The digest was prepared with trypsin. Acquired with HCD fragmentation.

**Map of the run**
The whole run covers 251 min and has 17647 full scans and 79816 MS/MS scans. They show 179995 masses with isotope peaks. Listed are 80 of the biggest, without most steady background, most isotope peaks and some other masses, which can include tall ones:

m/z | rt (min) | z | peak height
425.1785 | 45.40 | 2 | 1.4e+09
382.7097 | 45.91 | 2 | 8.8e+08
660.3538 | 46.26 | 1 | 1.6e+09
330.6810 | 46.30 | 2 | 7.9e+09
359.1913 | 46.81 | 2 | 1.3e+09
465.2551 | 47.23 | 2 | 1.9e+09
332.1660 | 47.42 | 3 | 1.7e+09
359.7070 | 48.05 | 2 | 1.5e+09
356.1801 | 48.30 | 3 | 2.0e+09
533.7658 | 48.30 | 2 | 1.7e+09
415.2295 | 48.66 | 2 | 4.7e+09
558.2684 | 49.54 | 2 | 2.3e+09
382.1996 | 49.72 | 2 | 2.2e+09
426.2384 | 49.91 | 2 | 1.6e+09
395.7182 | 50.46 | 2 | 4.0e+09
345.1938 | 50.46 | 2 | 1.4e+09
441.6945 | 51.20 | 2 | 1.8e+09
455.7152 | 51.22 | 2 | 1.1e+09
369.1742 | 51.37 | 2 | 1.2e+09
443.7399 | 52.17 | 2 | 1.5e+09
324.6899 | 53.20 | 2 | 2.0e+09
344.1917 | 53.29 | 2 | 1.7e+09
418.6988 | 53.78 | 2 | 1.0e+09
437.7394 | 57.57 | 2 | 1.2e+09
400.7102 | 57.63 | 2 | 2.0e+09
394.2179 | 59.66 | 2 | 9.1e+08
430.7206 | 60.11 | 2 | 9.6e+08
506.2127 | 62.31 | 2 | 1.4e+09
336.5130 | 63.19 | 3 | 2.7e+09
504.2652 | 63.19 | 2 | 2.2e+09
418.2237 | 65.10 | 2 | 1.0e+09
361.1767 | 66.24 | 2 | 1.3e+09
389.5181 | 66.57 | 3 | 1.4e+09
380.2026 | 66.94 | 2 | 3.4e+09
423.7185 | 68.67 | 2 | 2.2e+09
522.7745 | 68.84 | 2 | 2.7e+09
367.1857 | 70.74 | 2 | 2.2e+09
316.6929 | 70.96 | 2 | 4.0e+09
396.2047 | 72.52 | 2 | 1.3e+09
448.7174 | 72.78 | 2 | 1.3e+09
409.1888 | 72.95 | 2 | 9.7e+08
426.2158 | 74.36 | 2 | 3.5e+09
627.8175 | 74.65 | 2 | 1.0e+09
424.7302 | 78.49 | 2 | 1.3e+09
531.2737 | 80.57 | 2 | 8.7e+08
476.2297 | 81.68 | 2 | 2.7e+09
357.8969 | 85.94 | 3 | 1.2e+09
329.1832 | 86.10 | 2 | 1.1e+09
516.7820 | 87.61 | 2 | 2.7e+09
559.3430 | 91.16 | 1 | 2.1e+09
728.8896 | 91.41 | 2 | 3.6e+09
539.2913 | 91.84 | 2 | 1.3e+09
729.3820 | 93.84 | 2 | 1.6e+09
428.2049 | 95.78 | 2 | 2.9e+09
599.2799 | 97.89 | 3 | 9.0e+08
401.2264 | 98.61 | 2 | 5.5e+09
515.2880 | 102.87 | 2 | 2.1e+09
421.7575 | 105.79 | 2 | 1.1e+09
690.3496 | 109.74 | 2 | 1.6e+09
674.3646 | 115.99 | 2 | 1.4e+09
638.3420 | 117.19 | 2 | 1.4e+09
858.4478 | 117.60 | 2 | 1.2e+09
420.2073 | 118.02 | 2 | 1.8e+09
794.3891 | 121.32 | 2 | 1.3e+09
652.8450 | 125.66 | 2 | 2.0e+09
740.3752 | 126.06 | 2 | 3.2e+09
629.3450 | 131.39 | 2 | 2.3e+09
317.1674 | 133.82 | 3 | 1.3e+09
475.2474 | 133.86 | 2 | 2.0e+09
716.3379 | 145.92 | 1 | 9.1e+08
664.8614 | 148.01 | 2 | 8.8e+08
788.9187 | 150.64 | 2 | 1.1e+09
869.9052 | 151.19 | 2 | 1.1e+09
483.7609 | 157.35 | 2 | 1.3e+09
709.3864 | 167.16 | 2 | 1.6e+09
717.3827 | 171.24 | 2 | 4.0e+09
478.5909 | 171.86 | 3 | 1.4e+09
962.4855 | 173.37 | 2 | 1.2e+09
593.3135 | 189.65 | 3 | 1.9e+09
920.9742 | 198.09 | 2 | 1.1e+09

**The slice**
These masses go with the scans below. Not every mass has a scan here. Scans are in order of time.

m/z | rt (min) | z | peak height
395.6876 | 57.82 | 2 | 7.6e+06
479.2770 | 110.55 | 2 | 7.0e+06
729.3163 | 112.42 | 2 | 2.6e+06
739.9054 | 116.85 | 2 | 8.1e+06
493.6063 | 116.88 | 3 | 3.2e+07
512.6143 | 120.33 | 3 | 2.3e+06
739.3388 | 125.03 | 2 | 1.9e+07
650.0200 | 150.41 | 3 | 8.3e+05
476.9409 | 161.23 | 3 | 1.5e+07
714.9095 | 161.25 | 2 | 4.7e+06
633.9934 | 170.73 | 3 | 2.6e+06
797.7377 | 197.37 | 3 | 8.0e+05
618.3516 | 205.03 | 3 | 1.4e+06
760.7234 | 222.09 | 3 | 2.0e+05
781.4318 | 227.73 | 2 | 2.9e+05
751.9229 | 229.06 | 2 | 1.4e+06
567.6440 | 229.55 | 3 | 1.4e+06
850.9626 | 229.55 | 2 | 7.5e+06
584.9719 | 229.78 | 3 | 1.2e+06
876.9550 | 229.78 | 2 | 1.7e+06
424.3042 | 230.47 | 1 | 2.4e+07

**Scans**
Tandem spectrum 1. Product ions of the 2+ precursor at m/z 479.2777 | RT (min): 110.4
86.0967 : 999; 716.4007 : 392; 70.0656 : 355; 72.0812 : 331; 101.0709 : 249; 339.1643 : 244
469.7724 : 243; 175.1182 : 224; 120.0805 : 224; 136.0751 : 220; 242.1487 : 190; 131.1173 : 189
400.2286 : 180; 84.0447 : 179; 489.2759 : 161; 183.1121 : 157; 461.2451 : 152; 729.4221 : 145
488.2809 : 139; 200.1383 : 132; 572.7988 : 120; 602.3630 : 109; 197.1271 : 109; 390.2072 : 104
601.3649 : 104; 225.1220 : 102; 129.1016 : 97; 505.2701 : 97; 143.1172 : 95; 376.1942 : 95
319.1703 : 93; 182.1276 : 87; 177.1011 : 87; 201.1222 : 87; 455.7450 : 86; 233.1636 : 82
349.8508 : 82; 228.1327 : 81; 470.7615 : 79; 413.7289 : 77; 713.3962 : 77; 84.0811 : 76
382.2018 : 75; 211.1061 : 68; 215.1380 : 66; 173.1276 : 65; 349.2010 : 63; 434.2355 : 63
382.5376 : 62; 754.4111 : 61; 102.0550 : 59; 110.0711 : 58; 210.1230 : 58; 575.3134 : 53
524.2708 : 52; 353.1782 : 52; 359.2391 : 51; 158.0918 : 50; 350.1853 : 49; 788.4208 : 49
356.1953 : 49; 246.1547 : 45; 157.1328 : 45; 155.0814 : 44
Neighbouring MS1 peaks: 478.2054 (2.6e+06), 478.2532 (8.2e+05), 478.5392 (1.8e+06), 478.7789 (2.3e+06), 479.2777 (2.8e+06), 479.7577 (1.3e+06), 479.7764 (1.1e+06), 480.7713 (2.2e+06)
Best match: LQNLLNSR (secure)
Explained peaks: imm(Q-NH3) 84.0447, imm(L/I) 86.0967, imm(Q) 101.0709, y_1-NH3 158.0918, y_1 175.1182, b_2-NH3 225.1220, b_2 242.1487, b_3-NH3 339.1643, b_3 356.1953, y_3 376.1942, y_7-H2O++ 413.7289, precursor-NH3++ 470.7615, y_4 489.2759, y_5 602.3630, y_6 716.4007

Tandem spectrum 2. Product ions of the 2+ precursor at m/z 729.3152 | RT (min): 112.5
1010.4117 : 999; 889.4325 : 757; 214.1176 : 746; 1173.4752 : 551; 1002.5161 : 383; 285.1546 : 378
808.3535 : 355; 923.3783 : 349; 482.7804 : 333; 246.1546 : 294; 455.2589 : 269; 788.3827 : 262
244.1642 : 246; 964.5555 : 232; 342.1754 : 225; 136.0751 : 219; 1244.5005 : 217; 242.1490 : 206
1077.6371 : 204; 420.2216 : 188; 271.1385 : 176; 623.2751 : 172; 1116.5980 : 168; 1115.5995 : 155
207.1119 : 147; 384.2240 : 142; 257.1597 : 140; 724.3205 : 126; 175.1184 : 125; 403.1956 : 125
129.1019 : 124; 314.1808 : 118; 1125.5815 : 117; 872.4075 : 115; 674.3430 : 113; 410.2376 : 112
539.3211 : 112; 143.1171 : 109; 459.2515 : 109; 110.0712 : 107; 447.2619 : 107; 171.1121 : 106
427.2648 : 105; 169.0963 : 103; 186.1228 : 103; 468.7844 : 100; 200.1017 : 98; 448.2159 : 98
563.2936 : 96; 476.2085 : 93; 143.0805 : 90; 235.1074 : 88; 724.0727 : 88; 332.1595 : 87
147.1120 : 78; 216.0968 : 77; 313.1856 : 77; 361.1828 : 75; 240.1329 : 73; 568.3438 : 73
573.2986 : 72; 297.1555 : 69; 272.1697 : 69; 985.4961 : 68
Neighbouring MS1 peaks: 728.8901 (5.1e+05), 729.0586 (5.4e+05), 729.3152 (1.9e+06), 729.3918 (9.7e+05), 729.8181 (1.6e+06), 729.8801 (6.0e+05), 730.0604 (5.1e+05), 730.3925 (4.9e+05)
Best match: GGVAYSDGQFDDAR (secure)
Explained peaks: imm(Y) 136.0751, y_1 175.1184, a_3 186.1228, b_3 214.1176, y_2 246.1546, a_4 257.1597, b_4 285.1546, y_3 361.1828, a_5 420.2216, b_5 448.2159, y_4 476.2085, y_5 623.2751, y_7 808.3535, y_8 923.3783, y_9 1010.4117, y_10 1173.4752, y_11 1244.5005

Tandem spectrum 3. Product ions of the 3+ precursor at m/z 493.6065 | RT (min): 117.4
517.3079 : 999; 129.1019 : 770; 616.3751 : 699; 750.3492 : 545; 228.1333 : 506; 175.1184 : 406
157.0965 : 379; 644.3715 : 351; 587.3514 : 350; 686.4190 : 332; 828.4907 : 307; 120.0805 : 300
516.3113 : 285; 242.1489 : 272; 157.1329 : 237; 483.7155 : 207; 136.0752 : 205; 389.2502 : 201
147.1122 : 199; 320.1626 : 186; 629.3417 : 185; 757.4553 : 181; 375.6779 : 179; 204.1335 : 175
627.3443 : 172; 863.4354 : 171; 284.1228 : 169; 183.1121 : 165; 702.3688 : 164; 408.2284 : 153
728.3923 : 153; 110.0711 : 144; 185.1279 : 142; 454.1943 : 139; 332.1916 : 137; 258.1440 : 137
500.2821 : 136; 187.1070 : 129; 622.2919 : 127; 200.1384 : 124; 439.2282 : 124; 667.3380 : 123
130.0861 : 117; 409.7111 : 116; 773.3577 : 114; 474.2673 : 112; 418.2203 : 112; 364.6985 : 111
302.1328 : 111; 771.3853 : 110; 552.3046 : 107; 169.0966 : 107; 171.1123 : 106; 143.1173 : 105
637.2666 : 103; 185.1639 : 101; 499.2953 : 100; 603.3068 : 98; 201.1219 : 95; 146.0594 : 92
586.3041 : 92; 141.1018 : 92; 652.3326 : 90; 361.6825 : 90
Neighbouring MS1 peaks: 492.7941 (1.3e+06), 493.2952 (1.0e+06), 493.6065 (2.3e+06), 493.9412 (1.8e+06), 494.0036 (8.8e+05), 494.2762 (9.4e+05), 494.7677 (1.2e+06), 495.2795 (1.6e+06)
Best match: IADHANQLVQTIR (secure)
Explained peaks: imm(H) 110.0711, a_2 157.1329, y_1 175.1184, b_2 185.1279, b_7++ 375.6779, y_3 389.2502, y_4-H2O 499.2953, y_4-NH3 500.2821, y_4 517.3079, y_5 616.3751, b_6 622.2919, b_7 750.3492, b_8 863.4354

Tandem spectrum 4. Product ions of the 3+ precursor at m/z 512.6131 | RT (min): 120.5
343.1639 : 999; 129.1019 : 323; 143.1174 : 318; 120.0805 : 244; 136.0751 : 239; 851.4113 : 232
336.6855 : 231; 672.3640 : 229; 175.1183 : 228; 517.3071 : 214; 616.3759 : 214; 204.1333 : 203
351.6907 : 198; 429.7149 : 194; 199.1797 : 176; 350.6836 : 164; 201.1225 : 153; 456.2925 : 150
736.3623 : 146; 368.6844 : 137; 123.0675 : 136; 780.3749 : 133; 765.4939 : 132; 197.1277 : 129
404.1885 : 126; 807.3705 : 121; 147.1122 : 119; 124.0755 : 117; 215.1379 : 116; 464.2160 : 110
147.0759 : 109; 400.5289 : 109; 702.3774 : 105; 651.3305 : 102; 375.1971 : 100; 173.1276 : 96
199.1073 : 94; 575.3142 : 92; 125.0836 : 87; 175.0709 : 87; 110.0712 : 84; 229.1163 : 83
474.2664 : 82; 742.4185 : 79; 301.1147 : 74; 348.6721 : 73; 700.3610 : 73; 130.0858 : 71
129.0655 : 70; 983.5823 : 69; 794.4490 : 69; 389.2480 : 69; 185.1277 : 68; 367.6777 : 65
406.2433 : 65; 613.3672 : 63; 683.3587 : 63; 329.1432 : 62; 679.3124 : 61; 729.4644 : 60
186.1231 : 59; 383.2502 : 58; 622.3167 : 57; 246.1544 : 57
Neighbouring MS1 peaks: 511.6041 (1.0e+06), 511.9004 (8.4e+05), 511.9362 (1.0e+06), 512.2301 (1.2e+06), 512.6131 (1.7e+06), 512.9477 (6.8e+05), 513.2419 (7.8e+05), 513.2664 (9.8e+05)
Best match: (cam)-IADHANQLVQTIR (uncertain) / IADH(cam)ANQLVQTIR (outside chance) / IAD(cam)HANQLVQTIR (outside chance)
Positional isomers that this scan does not fully resolve.
Explained peaks, taking the likeliest candidate: imm(H) 110.0712, a_1 143.1174, y_1 175.1183, y_3-H2O++ 186.1231, y_3 389.2480, b_7++ 404.1885, y_4 517.3071, y_5 616.3759, b_6 679.3124, y_12++ 683.3587, y_6 729.4644, b_7 807.3705

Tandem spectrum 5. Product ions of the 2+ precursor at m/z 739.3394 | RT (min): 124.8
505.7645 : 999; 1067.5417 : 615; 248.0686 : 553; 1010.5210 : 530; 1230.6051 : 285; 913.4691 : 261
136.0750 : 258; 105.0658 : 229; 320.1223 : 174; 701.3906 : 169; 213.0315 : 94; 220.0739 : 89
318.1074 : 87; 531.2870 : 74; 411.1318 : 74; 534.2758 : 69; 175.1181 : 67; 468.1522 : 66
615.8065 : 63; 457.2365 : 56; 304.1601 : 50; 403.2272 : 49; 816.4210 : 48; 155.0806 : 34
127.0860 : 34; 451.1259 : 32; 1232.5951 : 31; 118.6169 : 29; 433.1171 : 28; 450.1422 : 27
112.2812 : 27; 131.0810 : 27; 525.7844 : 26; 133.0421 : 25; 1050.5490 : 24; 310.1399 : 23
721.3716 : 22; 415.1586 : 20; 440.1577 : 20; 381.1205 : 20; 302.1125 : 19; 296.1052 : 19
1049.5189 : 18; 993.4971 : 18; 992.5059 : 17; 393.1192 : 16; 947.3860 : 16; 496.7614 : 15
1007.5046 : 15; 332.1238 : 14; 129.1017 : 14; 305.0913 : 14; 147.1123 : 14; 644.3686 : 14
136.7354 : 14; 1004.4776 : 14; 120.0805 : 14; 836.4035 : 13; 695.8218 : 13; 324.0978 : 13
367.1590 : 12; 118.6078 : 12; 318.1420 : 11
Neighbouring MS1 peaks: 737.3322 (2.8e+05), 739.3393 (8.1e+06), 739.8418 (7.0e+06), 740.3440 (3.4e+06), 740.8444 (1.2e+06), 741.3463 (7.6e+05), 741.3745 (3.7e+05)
Best match: SC(cam)YGPPN(deam)GIQVER (secure)
Explained peaks: GP-CO internal 127.0860, imm(C(cam)) 133.0421, imm(Y) 136.0750, GP internal 155.0806, y_1 175.1181, a_2 220.0739, b_2 248.0686, C(cam)Y-CO internal 296.1052, y_2 304.1601, PPN(deam) internal 310.1399, YGP internal 318.1420, C(cam)Y internal 324.0978, GPPN(deam) internal 367.1590, C(cam)YG internal 381.1205, b_3-H2O 393.1192, y_3 403.2272, b_3 411.1318, a_4 440.1577, b_4-H2O 450.1422, y_8++ 457.2365, b_4 468.1522, y_9-H2O++ 496.7614, y_9++ 505.7645, y_4 531.2870, y_10++ 534.2758, y_11++ 615.8065, y_5 644.3686, y_12++ 695.8218, y_6 701.3906, y_7 816.4210, y_8 913.4691, b_9 947.3860, y_9-H2O 992.5059, y_9-NH3 993.4971, y_9 1010.5210, y_10 1067.5417, y_11 1230.6051

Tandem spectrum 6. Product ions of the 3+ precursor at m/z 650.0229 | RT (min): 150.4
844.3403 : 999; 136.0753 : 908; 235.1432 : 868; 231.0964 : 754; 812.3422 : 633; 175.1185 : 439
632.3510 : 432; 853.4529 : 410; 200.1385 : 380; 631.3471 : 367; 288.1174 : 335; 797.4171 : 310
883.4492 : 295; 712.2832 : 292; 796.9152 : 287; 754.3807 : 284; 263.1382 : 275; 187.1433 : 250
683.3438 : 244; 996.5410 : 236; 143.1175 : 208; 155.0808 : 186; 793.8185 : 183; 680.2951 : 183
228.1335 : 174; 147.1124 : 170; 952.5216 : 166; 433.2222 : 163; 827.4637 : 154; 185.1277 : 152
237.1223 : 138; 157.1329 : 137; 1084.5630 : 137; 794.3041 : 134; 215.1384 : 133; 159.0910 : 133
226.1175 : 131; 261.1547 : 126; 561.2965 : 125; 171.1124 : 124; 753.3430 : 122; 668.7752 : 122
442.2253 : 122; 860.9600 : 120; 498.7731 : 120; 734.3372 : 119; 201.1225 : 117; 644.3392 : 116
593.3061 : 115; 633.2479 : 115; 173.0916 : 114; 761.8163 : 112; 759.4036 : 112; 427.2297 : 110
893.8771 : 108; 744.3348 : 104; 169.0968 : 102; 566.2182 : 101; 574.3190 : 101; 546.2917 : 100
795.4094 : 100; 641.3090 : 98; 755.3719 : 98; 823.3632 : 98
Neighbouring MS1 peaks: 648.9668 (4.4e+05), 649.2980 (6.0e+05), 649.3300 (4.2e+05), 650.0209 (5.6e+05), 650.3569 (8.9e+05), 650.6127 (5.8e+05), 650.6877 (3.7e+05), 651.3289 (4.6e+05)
Best match: (cam)-GLKPEETALVVAHDAVNK (outside chance) / GLK(cam)PEETALVVAHDAVNK (outside chance)
Positional isomers that this scan does not fully resolve.
Explained peaks, taking the likeliest candidate: y_1 147.1124, a_2 200.1385, b_2 228.1335, y_2 261.1547, y_8++ 427.2297, b_8-H2O++ 433.2222, b_8++ 442.2253, b_9++ 498.7731, y_5 546.2917, PEETAL internal 641.3090, precursor-NH3+++ 644.3392, y_6 683.3438, y_7 754.3807, b_14++ 759.4036, y_15++ 796.9152, y_15++ M+1 797.4171, y_8 853.4529, y_16++ 860.9600, b_8 883.4492, y_9 952.5216, b_9 996.5410

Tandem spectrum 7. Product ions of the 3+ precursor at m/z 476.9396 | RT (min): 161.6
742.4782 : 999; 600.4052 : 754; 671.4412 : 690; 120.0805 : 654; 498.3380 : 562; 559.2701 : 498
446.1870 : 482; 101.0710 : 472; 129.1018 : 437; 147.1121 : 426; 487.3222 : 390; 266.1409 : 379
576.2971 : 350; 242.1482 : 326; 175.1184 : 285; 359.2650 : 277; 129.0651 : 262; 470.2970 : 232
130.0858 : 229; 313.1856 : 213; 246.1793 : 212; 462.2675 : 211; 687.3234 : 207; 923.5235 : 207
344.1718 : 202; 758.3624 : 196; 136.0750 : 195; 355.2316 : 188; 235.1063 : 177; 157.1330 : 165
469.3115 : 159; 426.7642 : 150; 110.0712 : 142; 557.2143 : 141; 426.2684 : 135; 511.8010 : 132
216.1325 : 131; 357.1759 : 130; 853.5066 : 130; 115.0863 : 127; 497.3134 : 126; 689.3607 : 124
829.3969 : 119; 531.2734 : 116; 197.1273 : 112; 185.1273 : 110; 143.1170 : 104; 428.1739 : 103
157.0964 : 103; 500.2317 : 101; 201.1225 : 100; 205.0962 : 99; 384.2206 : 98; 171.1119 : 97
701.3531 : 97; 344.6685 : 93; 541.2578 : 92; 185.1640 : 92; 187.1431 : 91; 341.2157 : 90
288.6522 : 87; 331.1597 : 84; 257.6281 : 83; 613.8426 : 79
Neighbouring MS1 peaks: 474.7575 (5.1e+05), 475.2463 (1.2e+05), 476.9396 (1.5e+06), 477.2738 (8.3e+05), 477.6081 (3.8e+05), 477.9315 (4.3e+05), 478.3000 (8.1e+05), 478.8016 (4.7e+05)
Best match: SKDDLQAAIQLVK (secure)
Explained peaks: imm(Q) 101.0710, y_1-H2O 129.1018, y_1-NH3 130.0858, y_1 147.1121, AI-CO internal 157.1330, AI internal 185.1273, b_2 216.1325, LQ internal 242.1482, y_2 246.1793, LQA internal 313.1856, b_3 331.1597, QLV internal 341.2157, b_6++ 344.1718, IQL internal 355.2316, DLQ internal 357.1759, y_3 359.2650, LQAA internal 384.2206, AIQL internal 426.2684, b_4-H2O 428.1739, b_4 446.1870, y_4-H2O 469.3115, y_4-NH3 470.2970, y_4 487.3222, a_5 531.2734, b_5-H2O 541.2578, b_5 559.2701, y_5 600.4052, y_6 671.4412, b_6 687.3234, y_7 742.4782, b_7 758.3624, b_8 829.3969, y_8-NH3 853.5066

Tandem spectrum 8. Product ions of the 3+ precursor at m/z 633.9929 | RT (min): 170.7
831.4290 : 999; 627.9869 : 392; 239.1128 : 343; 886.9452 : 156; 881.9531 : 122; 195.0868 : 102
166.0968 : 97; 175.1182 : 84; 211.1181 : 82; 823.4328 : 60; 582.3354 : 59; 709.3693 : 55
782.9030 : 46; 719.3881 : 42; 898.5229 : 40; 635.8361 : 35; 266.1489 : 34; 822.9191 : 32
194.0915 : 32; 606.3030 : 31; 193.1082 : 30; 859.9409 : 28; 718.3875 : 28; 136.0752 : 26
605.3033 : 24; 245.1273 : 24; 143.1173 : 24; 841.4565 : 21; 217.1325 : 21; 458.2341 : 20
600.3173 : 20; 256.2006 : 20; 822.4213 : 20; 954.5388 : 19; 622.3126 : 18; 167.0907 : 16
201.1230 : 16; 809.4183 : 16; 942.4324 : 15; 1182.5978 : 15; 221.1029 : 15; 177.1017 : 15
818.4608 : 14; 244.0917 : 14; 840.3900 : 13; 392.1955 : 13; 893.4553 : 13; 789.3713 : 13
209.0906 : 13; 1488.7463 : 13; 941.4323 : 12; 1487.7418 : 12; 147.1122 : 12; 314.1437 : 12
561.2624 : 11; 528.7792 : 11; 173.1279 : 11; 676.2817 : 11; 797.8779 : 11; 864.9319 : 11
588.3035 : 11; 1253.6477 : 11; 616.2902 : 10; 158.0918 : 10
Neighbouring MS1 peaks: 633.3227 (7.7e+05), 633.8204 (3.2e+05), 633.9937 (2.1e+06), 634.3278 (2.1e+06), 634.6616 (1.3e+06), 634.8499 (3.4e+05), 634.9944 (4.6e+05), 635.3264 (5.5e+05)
Best match: HTPFFAGYRPQFYIR (secure)
Explained peaks: imm(Y) 136.0752, y_1-NH3 158.0918, y_1 175.1182, a_2 211.1181, PF-CO internal 217.1325, b_2-H2O 221.1029, b_2 239.1128, PF internal 245.1273, PFF internal 392.1955, y_14+++ 588.3035, y_9++ 600.3173, precursor-H2O+++ 627.9869, y_10++ 635.8361, y_11++ 709.3693, y_12++ 782.9030, b_13-H2O++ 797.8779, y_13-NH3++ 822.9191, y_13++ 831.4290, y_14++ 881.9531, y_9-NH3 1182.5978, y_10-NH3 1253.6477

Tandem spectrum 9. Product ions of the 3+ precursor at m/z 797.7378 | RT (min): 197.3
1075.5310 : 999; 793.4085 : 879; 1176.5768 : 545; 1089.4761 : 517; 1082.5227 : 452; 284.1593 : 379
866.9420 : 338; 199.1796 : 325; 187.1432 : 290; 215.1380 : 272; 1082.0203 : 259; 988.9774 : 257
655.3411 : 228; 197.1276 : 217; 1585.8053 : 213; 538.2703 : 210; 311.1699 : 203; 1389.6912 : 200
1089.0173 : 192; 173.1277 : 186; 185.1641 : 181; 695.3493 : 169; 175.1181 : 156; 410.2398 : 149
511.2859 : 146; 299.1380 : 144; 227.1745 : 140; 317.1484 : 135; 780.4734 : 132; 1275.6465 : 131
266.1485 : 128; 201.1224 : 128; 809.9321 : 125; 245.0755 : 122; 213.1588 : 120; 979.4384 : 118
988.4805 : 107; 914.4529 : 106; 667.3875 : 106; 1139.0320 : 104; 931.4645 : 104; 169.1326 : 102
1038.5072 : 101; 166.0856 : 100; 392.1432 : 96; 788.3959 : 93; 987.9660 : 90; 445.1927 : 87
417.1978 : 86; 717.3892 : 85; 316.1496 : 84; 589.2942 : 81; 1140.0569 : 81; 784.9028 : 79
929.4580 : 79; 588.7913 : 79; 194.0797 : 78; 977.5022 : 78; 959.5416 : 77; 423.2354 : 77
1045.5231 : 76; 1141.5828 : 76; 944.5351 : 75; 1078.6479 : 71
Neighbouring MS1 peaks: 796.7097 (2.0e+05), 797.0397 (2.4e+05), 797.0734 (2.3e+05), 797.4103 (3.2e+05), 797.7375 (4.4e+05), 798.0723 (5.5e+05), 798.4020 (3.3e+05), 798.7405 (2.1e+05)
Best match: ITSIDEFPVNVTPSSHMLFTR (secure)
Explained peaks: SI-CO internal 173.1277, y_1 175.1181, a_2 187.1432, b_2-H2O 197.1276, SI internal 201.1224, b_2 215.1380, DE internal 245.0755, b_3-H2O 284.1593, PVN internal 311.1699, SID internal 316.1496, DEF internal 392.1432, PVNV internal 410.2398, TSID internal 417.1978, y_3 423.2354, SIDE internal 445.1927, PVNVT internal 511.2859, y_9++ 538.2703, y_10++ 588.7913, y_10++ M+1 589.2942, y_12++ 695.3493, y_14-NH3++ 784.9028, y_14++ 793.4085, y_15++ 866.9420, y_16++ 931.4645, y_17++ 988.9774, y_18++ 1045.5231, y_9 1075.5310, y_10 1176.5768, y_11 1275.6465, y_12 1389.6912, y_14 1585.8053

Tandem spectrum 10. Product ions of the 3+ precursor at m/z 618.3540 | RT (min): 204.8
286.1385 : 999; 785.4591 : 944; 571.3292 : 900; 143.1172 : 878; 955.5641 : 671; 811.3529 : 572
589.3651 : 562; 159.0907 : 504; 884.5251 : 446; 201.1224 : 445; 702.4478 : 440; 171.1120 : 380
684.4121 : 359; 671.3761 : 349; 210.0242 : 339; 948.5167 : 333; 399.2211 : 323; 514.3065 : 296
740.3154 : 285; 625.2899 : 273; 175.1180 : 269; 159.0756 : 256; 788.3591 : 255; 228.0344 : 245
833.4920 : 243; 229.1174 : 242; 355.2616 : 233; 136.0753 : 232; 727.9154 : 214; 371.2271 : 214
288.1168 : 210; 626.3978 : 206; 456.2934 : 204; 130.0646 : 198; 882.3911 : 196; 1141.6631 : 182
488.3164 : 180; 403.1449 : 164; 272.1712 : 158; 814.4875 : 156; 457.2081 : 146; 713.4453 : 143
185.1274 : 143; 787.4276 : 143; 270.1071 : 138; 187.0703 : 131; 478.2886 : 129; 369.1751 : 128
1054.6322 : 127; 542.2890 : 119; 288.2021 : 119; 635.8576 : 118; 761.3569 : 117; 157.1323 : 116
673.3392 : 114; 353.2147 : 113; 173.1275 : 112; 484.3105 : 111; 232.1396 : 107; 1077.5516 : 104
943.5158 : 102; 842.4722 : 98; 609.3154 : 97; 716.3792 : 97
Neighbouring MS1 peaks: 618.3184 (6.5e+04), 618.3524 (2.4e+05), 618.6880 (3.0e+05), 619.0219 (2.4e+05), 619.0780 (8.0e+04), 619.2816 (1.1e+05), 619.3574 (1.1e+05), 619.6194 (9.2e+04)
Best match: GIDILAESVAVTLGPK(cam)GR (favoured)
Explained peaks: a_2 143.1172, LA-CO internal 157.1323, b_2 171.1120, VT-CO internal 173.1275, y_1 175.1180, LA internal 185.1274, VT internal 201.1224, ID internal 229.1174, y_2 232.1396, AES-H2O internal 270.1071, b_3 286.1385, AES internal 288.1168, a_4 371.2271, b_4 399.2211, y_9++ 478.2886, y_4 514.3065, y_5 571.3292, y_12++ 635.8576, y_13++ 671.3761, y_6 684.4121, y_14++ 727.9154, y_7 785.4591, y_8 884.5251, y_9 955.5641, y_10 1054.6322, y_11 1141.6631

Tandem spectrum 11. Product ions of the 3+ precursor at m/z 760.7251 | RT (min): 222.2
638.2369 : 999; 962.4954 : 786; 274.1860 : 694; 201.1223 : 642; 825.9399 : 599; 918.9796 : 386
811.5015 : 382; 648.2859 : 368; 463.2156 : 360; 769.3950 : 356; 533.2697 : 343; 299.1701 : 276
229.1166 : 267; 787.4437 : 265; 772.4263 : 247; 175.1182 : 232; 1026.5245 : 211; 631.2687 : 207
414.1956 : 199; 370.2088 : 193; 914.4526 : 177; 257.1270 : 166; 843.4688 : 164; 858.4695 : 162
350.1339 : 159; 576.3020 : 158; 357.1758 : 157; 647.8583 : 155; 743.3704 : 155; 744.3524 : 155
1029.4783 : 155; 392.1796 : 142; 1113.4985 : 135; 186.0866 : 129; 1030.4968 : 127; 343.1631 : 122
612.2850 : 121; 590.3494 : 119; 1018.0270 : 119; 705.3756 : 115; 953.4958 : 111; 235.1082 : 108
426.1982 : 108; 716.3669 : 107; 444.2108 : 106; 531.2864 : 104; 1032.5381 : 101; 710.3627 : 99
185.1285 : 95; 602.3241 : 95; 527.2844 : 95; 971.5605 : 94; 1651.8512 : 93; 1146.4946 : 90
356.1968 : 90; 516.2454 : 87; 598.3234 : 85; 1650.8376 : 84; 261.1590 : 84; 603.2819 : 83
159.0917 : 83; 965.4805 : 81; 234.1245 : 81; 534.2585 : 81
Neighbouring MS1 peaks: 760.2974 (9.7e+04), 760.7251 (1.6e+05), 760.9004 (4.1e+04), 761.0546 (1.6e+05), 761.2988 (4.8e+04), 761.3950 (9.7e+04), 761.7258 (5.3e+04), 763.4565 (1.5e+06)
Best match: DLQSWLQDDRPDPLLVDVR (secure)
Explained peaks: imm(W) 159.0917, y_1 175.1182, a_2 201.1223, b_2 229.1166, y_2 274.1860, b_3 357.1758, b_4-H2O 426.1982, b_4 444.2108, y_10++ 590.3494, y_11++ 647.8583, y_12++ 705.3756, b_6 743.3704, y_13++ 769.3950, y_7 811.5015, y_14++ 825.9399, y_15++ 918.9796, y_16-H2O++ 953.4958, y_16++ 962.4954, y_17++ 1026.5245

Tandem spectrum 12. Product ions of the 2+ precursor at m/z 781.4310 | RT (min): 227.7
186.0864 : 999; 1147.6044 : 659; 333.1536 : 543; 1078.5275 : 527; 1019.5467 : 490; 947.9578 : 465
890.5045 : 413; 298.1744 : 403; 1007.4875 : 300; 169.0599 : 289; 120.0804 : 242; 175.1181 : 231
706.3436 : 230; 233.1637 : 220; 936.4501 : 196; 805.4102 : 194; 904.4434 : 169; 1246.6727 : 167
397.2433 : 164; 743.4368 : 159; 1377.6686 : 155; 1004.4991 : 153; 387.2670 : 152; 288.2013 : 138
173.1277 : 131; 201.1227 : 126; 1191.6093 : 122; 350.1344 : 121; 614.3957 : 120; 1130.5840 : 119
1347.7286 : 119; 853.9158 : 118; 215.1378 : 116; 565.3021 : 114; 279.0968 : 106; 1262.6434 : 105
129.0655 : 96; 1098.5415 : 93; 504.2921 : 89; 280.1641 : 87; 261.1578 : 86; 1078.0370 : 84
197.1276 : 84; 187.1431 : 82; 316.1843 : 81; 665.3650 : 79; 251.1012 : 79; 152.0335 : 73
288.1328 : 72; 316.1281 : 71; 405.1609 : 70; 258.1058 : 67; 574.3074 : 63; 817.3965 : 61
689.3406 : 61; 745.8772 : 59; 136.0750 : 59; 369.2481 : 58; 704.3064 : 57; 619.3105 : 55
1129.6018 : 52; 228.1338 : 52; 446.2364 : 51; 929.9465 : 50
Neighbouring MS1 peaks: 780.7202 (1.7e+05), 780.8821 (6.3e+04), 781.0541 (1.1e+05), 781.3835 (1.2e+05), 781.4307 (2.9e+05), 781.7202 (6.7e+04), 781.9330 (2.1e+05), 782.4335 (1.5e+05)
Best match: LTTVQEFENIVLR (secure)
Explained peaks: imm(F) 120.0804, y_1 175.1181, a_2 187.1431, b_2-H2O 197.1276, b_2 215.1378, y_2 288.2013, b_3-H2O 298.1744, b_3 316.1843, y_3 387.2670, b_4-H2O 397.2433, y_9-H2O++ 565.3021, y_9++ 574.3074, y_5 614.3957, y_6 743.4368, y_7 890.5045, y_8 1019.5467, y_9-H2O 1129.6018, y_9-NH3 1130.5840, y_9 1147.6044, y_10 1246.6727, y_11 1347.7286
Likely interfering peptide: GQFISTSEIDALAAMVSDSNKR (3+, m/z 780.72): b_2 186.0864, b_3 333.1536, b_4 446.2364, y_5 619.3105, y_6 706.3436, y_7 805.4102, y_8 936.4501, y_9 1007.4875, y_10 1078.5275, y_11 1191.6093, y_12 1262.6434, y_13 1377.6686

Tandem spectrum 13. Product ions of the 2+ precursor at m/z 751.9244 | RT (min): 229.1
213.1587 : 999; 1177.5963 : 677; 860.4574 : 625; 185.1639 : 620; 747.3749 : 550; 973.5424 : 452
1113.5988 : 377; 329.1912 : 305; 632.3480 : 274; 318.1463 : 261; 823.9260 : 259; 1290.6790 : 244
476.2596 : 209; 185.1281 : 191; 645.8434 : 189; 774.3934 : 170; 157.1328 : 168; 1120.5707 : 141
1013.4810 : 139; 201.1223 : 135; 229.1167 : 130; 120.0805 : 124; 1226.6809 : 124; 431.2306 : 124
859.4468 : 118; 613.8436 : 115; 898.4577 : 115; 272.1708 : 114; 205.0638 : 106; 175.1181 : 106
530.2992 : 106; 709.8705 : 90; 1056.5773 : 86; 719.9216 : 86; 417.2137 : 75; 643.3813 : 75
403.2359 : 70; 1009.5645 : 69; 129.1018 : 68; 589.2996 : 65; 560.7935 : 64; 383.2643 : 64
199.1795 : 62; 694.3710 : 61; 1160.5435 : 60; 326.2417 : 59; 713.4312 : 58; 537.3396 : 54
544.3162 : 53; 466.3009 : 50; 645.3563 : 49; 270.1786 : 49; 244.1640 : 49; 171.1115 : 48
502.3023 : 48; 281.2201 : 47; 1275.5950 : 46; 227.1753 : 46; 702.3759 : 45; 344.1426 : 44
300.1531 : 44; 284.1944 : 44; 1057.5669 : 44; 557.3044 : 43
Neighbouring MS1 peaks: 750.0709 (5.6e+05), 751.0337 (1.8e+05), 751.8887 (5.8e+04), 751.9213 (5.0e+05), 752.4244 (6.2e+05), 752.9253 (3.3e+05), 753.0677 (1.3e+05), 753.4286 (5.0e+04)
Best match: VLIGM(ox)LLDK(fo)FGPR (probable)
Explained peaks: imm(F) 120.0805, IG internal 171.1115, y_1 175.1181, a_2 185.1639, LI-CO internal 199.1795, LD-CO internal 201.1223, GM(ox) internal 205.0638, b_2 213.1587, LI internal 227.1753, LD internal 229.1167, y_2 272.1708, LIG internal 284.1944, IGM(ox) internal 318.1463, b_3 326.2417, y_3 329.1912, b_4 383.2643, LIGM(ox) internal 431.2306, b_5-CH4SO 466.3009, y_4 476.2596, a_5 502.3023, b_5 530.2992, y_10-CH4SO++ 557.3044, y_9++ 560.7935, y_10++ 589.2996, y_11-CH4SO++ 613.8436, y_5 632.3480, b_6 643.3813, y_11++ 645.8434, precursor-CH4SO++ 719.9216, y_6 747.3749, y_7 860.4574, y_8 973.5424, b_9-H2O 1009.5645, y_9-CH4SO 1056.5773, y_10-CH4SO 1113.5988, y_9 1120.5707, y_10 1177.5963, y_11-CH4SO 1226.6809, y_11 1290.6790

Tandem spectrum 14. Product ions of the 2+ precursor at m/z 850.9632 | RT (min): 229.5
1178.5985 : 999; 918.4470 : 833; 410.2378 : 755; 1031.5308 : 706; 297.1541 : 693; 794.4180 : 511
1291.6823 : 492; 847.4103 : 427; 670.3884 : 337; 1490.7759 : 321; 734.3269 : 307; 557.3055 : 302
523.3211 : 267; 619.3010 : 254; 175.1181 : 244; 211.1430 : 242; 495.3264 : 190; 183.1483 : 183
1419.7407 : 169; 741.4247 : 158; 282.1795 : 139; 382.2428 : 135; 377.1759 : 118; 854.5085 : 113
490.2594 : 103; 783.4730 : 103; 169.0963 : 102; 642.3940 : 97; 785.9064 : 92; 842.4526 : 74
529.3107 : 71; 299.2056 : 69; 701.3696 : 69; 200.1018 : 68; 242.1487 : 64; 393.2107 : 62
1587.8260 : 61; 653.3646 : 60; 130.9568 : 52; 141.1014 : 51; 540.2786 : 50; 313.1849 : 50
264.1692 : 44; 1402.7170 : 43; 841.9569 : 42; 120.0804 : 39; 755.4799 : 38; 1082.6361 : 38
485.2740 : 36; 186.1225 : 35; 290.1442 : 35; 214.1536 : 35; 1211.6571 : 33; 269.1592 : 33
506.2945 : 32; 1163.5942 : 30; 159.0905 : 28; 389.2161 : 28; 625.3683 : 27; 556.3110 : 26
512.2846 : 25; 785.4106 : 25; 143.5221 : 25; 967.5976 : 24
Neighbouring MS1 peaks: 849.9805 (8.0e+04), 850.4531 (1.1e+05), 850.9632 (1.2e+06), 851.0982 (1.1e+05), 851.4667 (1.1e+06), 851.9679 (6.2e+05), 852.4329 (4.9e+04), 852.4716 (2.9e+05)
Best match: IPAQLFLALDELSDR (secure)
Explained peaks: imm(F) 120.0804, PA-CO internal 141.1014, PA internal 169.0963, y_1 175.1181, a_2 183.1483, AQ internal 200.1018, b_2 211.1430, QL-CO internal 214.1536, QL internal 242.1487, b_3-H2O 264.1692, b_3 282.1795, y_2 290.1442, PAQ internal 297.1541, AQL internal 313.1849, y_3 377.1759, a_4 382.2428, QLF internal 389.2161, b_4-NH3 393.2107, b_4 410.2378, y_4 490.2594, a_5 495.3264, b_5-NH3 506.2945, b_5 523.3211, PAQLF internal 557.3055, y_5 619.3010, a_6 642.3940, b_6-NH3 653.3646, b_6 670.3884, y_12-H2O++ 701.3696, y_6 734.3269, a_7 755.4799, b_7 783.4730, y_14-H2O++ 785.4106, y_14-NH3++ 785.9064, y_14++ 794.4180, precursor-H2O++ 841.9569, precursor-NH3++ 842.4526, y_7 847.4103, b_8 854.5085, y_8 918.4470, b_9 967.5976, y_9 1031.5308, y_10 1178.5985, b_11 1211.6571, y_11 1291.6823, y_12-NH3 1402.7170, y_12 1419.7407, y_13 1490.7759, y_14 1587.8260

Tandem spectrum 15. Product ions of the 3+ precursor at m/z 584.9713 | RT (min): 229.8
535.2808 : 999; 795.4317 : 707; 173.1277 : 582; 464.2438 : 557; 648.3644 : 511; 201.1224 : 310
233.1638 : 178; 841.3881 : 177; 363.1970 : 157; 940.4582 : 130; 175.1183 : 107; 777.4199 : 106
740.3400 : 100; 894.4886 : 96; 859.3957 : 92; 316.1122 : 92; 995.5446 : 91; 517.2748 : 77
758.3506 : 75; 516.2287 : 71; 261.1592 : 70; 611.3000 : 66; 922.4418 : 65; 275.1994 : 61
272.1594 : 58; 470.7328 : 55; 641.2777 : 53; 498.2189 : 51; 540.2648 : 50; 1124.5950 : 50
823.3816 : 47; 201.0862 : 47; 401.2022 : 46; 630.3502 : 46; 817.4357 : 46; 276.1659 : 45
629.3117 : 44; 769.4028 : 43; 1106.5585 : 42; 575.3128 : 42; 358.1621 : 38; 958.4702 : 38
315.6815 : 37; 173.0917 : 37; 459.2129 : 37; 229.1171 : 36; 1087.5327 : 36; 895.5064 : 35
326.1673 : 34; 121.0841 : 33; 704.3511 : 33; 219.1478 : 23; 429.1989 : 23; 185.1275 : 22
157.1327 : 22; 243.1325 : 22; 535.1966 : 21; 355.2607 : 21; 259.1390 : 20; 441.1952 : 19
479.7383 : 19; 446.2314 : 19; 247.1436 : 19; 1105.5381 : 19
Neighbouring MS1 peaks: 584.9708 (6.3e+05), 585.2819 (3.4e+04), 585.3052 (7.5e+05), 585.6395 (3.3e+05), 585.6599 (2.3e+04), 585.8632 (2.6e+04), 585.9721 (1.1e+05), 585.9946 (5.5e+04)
Best match: SLAEDLETVFLATSTR (secure)
Explained peaks: LA-CO internal 157.1327, AT internal 173.0917, a_2 173.1277, y_1 175.1183, LA internal 185.1275, AE internal 201.0862, b_2 201.1224, VF-CO internal 219.1478, DL internal 229.1171, FL-CO internal 233.1638, LE internal 243.1325, VF internal 247.1436, y_2-NH3 259.1390, FL internal 261.1592, b_3 272.1594, y_2 276.1659, y_6-H2O++ 315.6815, AED internal 316.1122, EDL internal 358.1621, y_3 363.1970, b_4 401.2022, LAED internal 429.1989, y_4-H2O 446.2314, y_4 464.2438, b_5-H2O 498.2189, b_5 516.2287, y_5-H2O 517.2748, y_5 535.2808, b_6-H2O 611.3000, b_6 629.3117, y_6-H2O 630.3502, y_6 648.3644, b_7-H2O 740.3400, b_7 758.3506, y_7-H2O 777.4199, y_7 795.4317, b_8-H2O 841.3881, b_8 859.3957, b_9-H2O 940.4582, b_9 958.4702, y_9 995.5446, b_10-H2O 1087.5327, b_10 1105.5381, y_10 1124.5950

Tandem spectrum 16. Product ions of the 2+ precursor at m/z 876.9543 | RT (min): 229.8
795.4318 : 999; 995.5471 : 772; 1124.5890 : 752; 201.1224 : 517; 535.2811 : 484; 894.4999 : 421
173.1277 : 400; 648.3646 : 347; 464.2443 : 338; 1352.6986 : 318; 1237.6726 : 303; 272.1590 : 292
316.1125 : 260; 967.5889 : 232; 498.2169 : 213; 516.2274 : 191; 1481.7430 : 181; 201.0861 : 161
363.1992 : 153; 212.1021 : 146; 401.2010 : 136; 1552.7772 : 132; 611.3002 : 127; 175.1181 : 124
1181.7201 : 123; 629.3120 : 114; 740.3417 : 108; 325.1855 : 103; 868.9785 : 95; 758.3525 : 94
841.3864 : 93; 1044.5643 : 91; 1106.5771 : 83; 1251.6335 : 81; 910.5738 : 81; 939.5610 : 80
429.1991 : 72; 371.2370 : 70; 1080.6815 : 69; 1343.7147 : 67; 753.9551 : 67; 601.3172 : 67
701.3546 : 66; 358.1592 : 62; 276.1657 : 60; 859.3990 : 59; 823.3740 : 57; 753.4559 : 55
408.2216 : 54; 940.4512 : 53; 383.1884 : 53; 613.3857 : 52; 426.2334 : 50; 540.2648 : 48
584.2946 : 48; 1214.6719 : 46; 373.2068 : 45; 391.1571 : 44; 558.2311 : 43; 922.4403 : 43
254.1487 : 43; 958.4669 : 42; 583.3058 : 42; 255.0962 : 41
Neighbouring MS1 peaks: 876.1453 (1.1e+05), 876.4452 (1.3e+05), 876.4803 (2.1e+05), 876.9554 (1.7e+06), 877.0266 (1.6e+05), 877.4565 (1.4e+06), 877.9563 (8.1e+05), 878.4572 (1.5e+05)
The same neutral mass as scan 15, at another charge and at about the same time. Shared peaks include scan 15's y_2, y_3, y_4, y_5, y_6, y_7, y_9 and y_10.
Best match: SLAEDLETVFLATSTR (secure)
Explained peaks: a_2 173.1277, y_1 175.1181, AE internal 201.0861, b_2 201.1224, b_3-H2O 254.1487, b_3 272.1590, y_2 276.1657, AED internal 316.1125, EDL internal 358.1592, y_3 363.1992, a_4 373.2068, b_4-H2O 383.1884, b_4 401.2010, LAED internal 429.1991, y_4 464.2443, b_5-H2O 498.2169, b_5 516.2274, y_5 535.2811, a_6 601.3172, b_6-H2O 611.3002, b_6 629.3120, y_6 648.3646, b_7-H2O 740.3417, b_7 758.3525, y_7 795.4318, b_8-H2O 841.3864, b_8 859.3990, y_8 894.4999, b_9-H2O 940.4512, b_9 958.4669, y_9 995.5471, y_10-H2O 1106.5771, y_10 1124.5890, y_11 1237.6726, y_12 1352.6986, y_13 1481.7430, y_14 1552.7772

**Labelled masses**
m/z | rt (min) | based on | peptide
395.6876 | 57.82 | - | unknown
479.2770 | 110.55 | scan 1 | LQNLLNSR
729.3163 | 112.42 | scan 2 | GGVAYSDGQFDDAR
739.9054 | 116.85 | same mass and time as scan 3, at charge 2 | IADHANQLVQTIR
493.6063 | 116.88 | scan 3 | IADHANQLVQTIR
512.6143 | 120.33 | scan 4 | (cam)-IADHANQLVQTIR (only a guess)
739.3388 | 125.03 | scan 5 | SC(cam)YGPPN(deam)GIQVER
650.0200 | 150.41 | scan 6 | (cam)-GLKPEETALVVAHDAVNK (only a guess)
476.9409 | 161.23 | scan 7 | SKDDLQAAIQLVK
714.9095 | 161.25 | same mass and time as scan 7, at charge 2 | SKDDLQAAIQLVK
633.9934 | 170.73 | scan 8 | HTPFFAGYRPQFYIR
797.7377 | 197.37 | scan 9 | ITSIDEFPVNVTPSSHMLFTR
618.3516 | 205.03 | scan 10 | GIDILAESVAVTLGPK(cam)GR (uncertain)
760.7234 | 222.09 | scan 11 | DLQSWLQDDRPDPLLVDVR
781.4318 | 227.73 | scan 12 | LTTVQEFENIVLR
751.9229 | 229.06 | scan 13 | VLIGM(ox)LLDK(fo)FGPR
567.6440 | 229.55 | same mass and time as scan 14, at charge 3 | IPAQLFLALDELSDR
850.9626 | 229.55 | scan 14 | IPAQLFLALDELSDR
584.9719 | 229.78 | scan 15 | SLAEDLETVFLATSTR
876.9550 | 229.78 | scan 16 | SLAEDLETVFLATSTR
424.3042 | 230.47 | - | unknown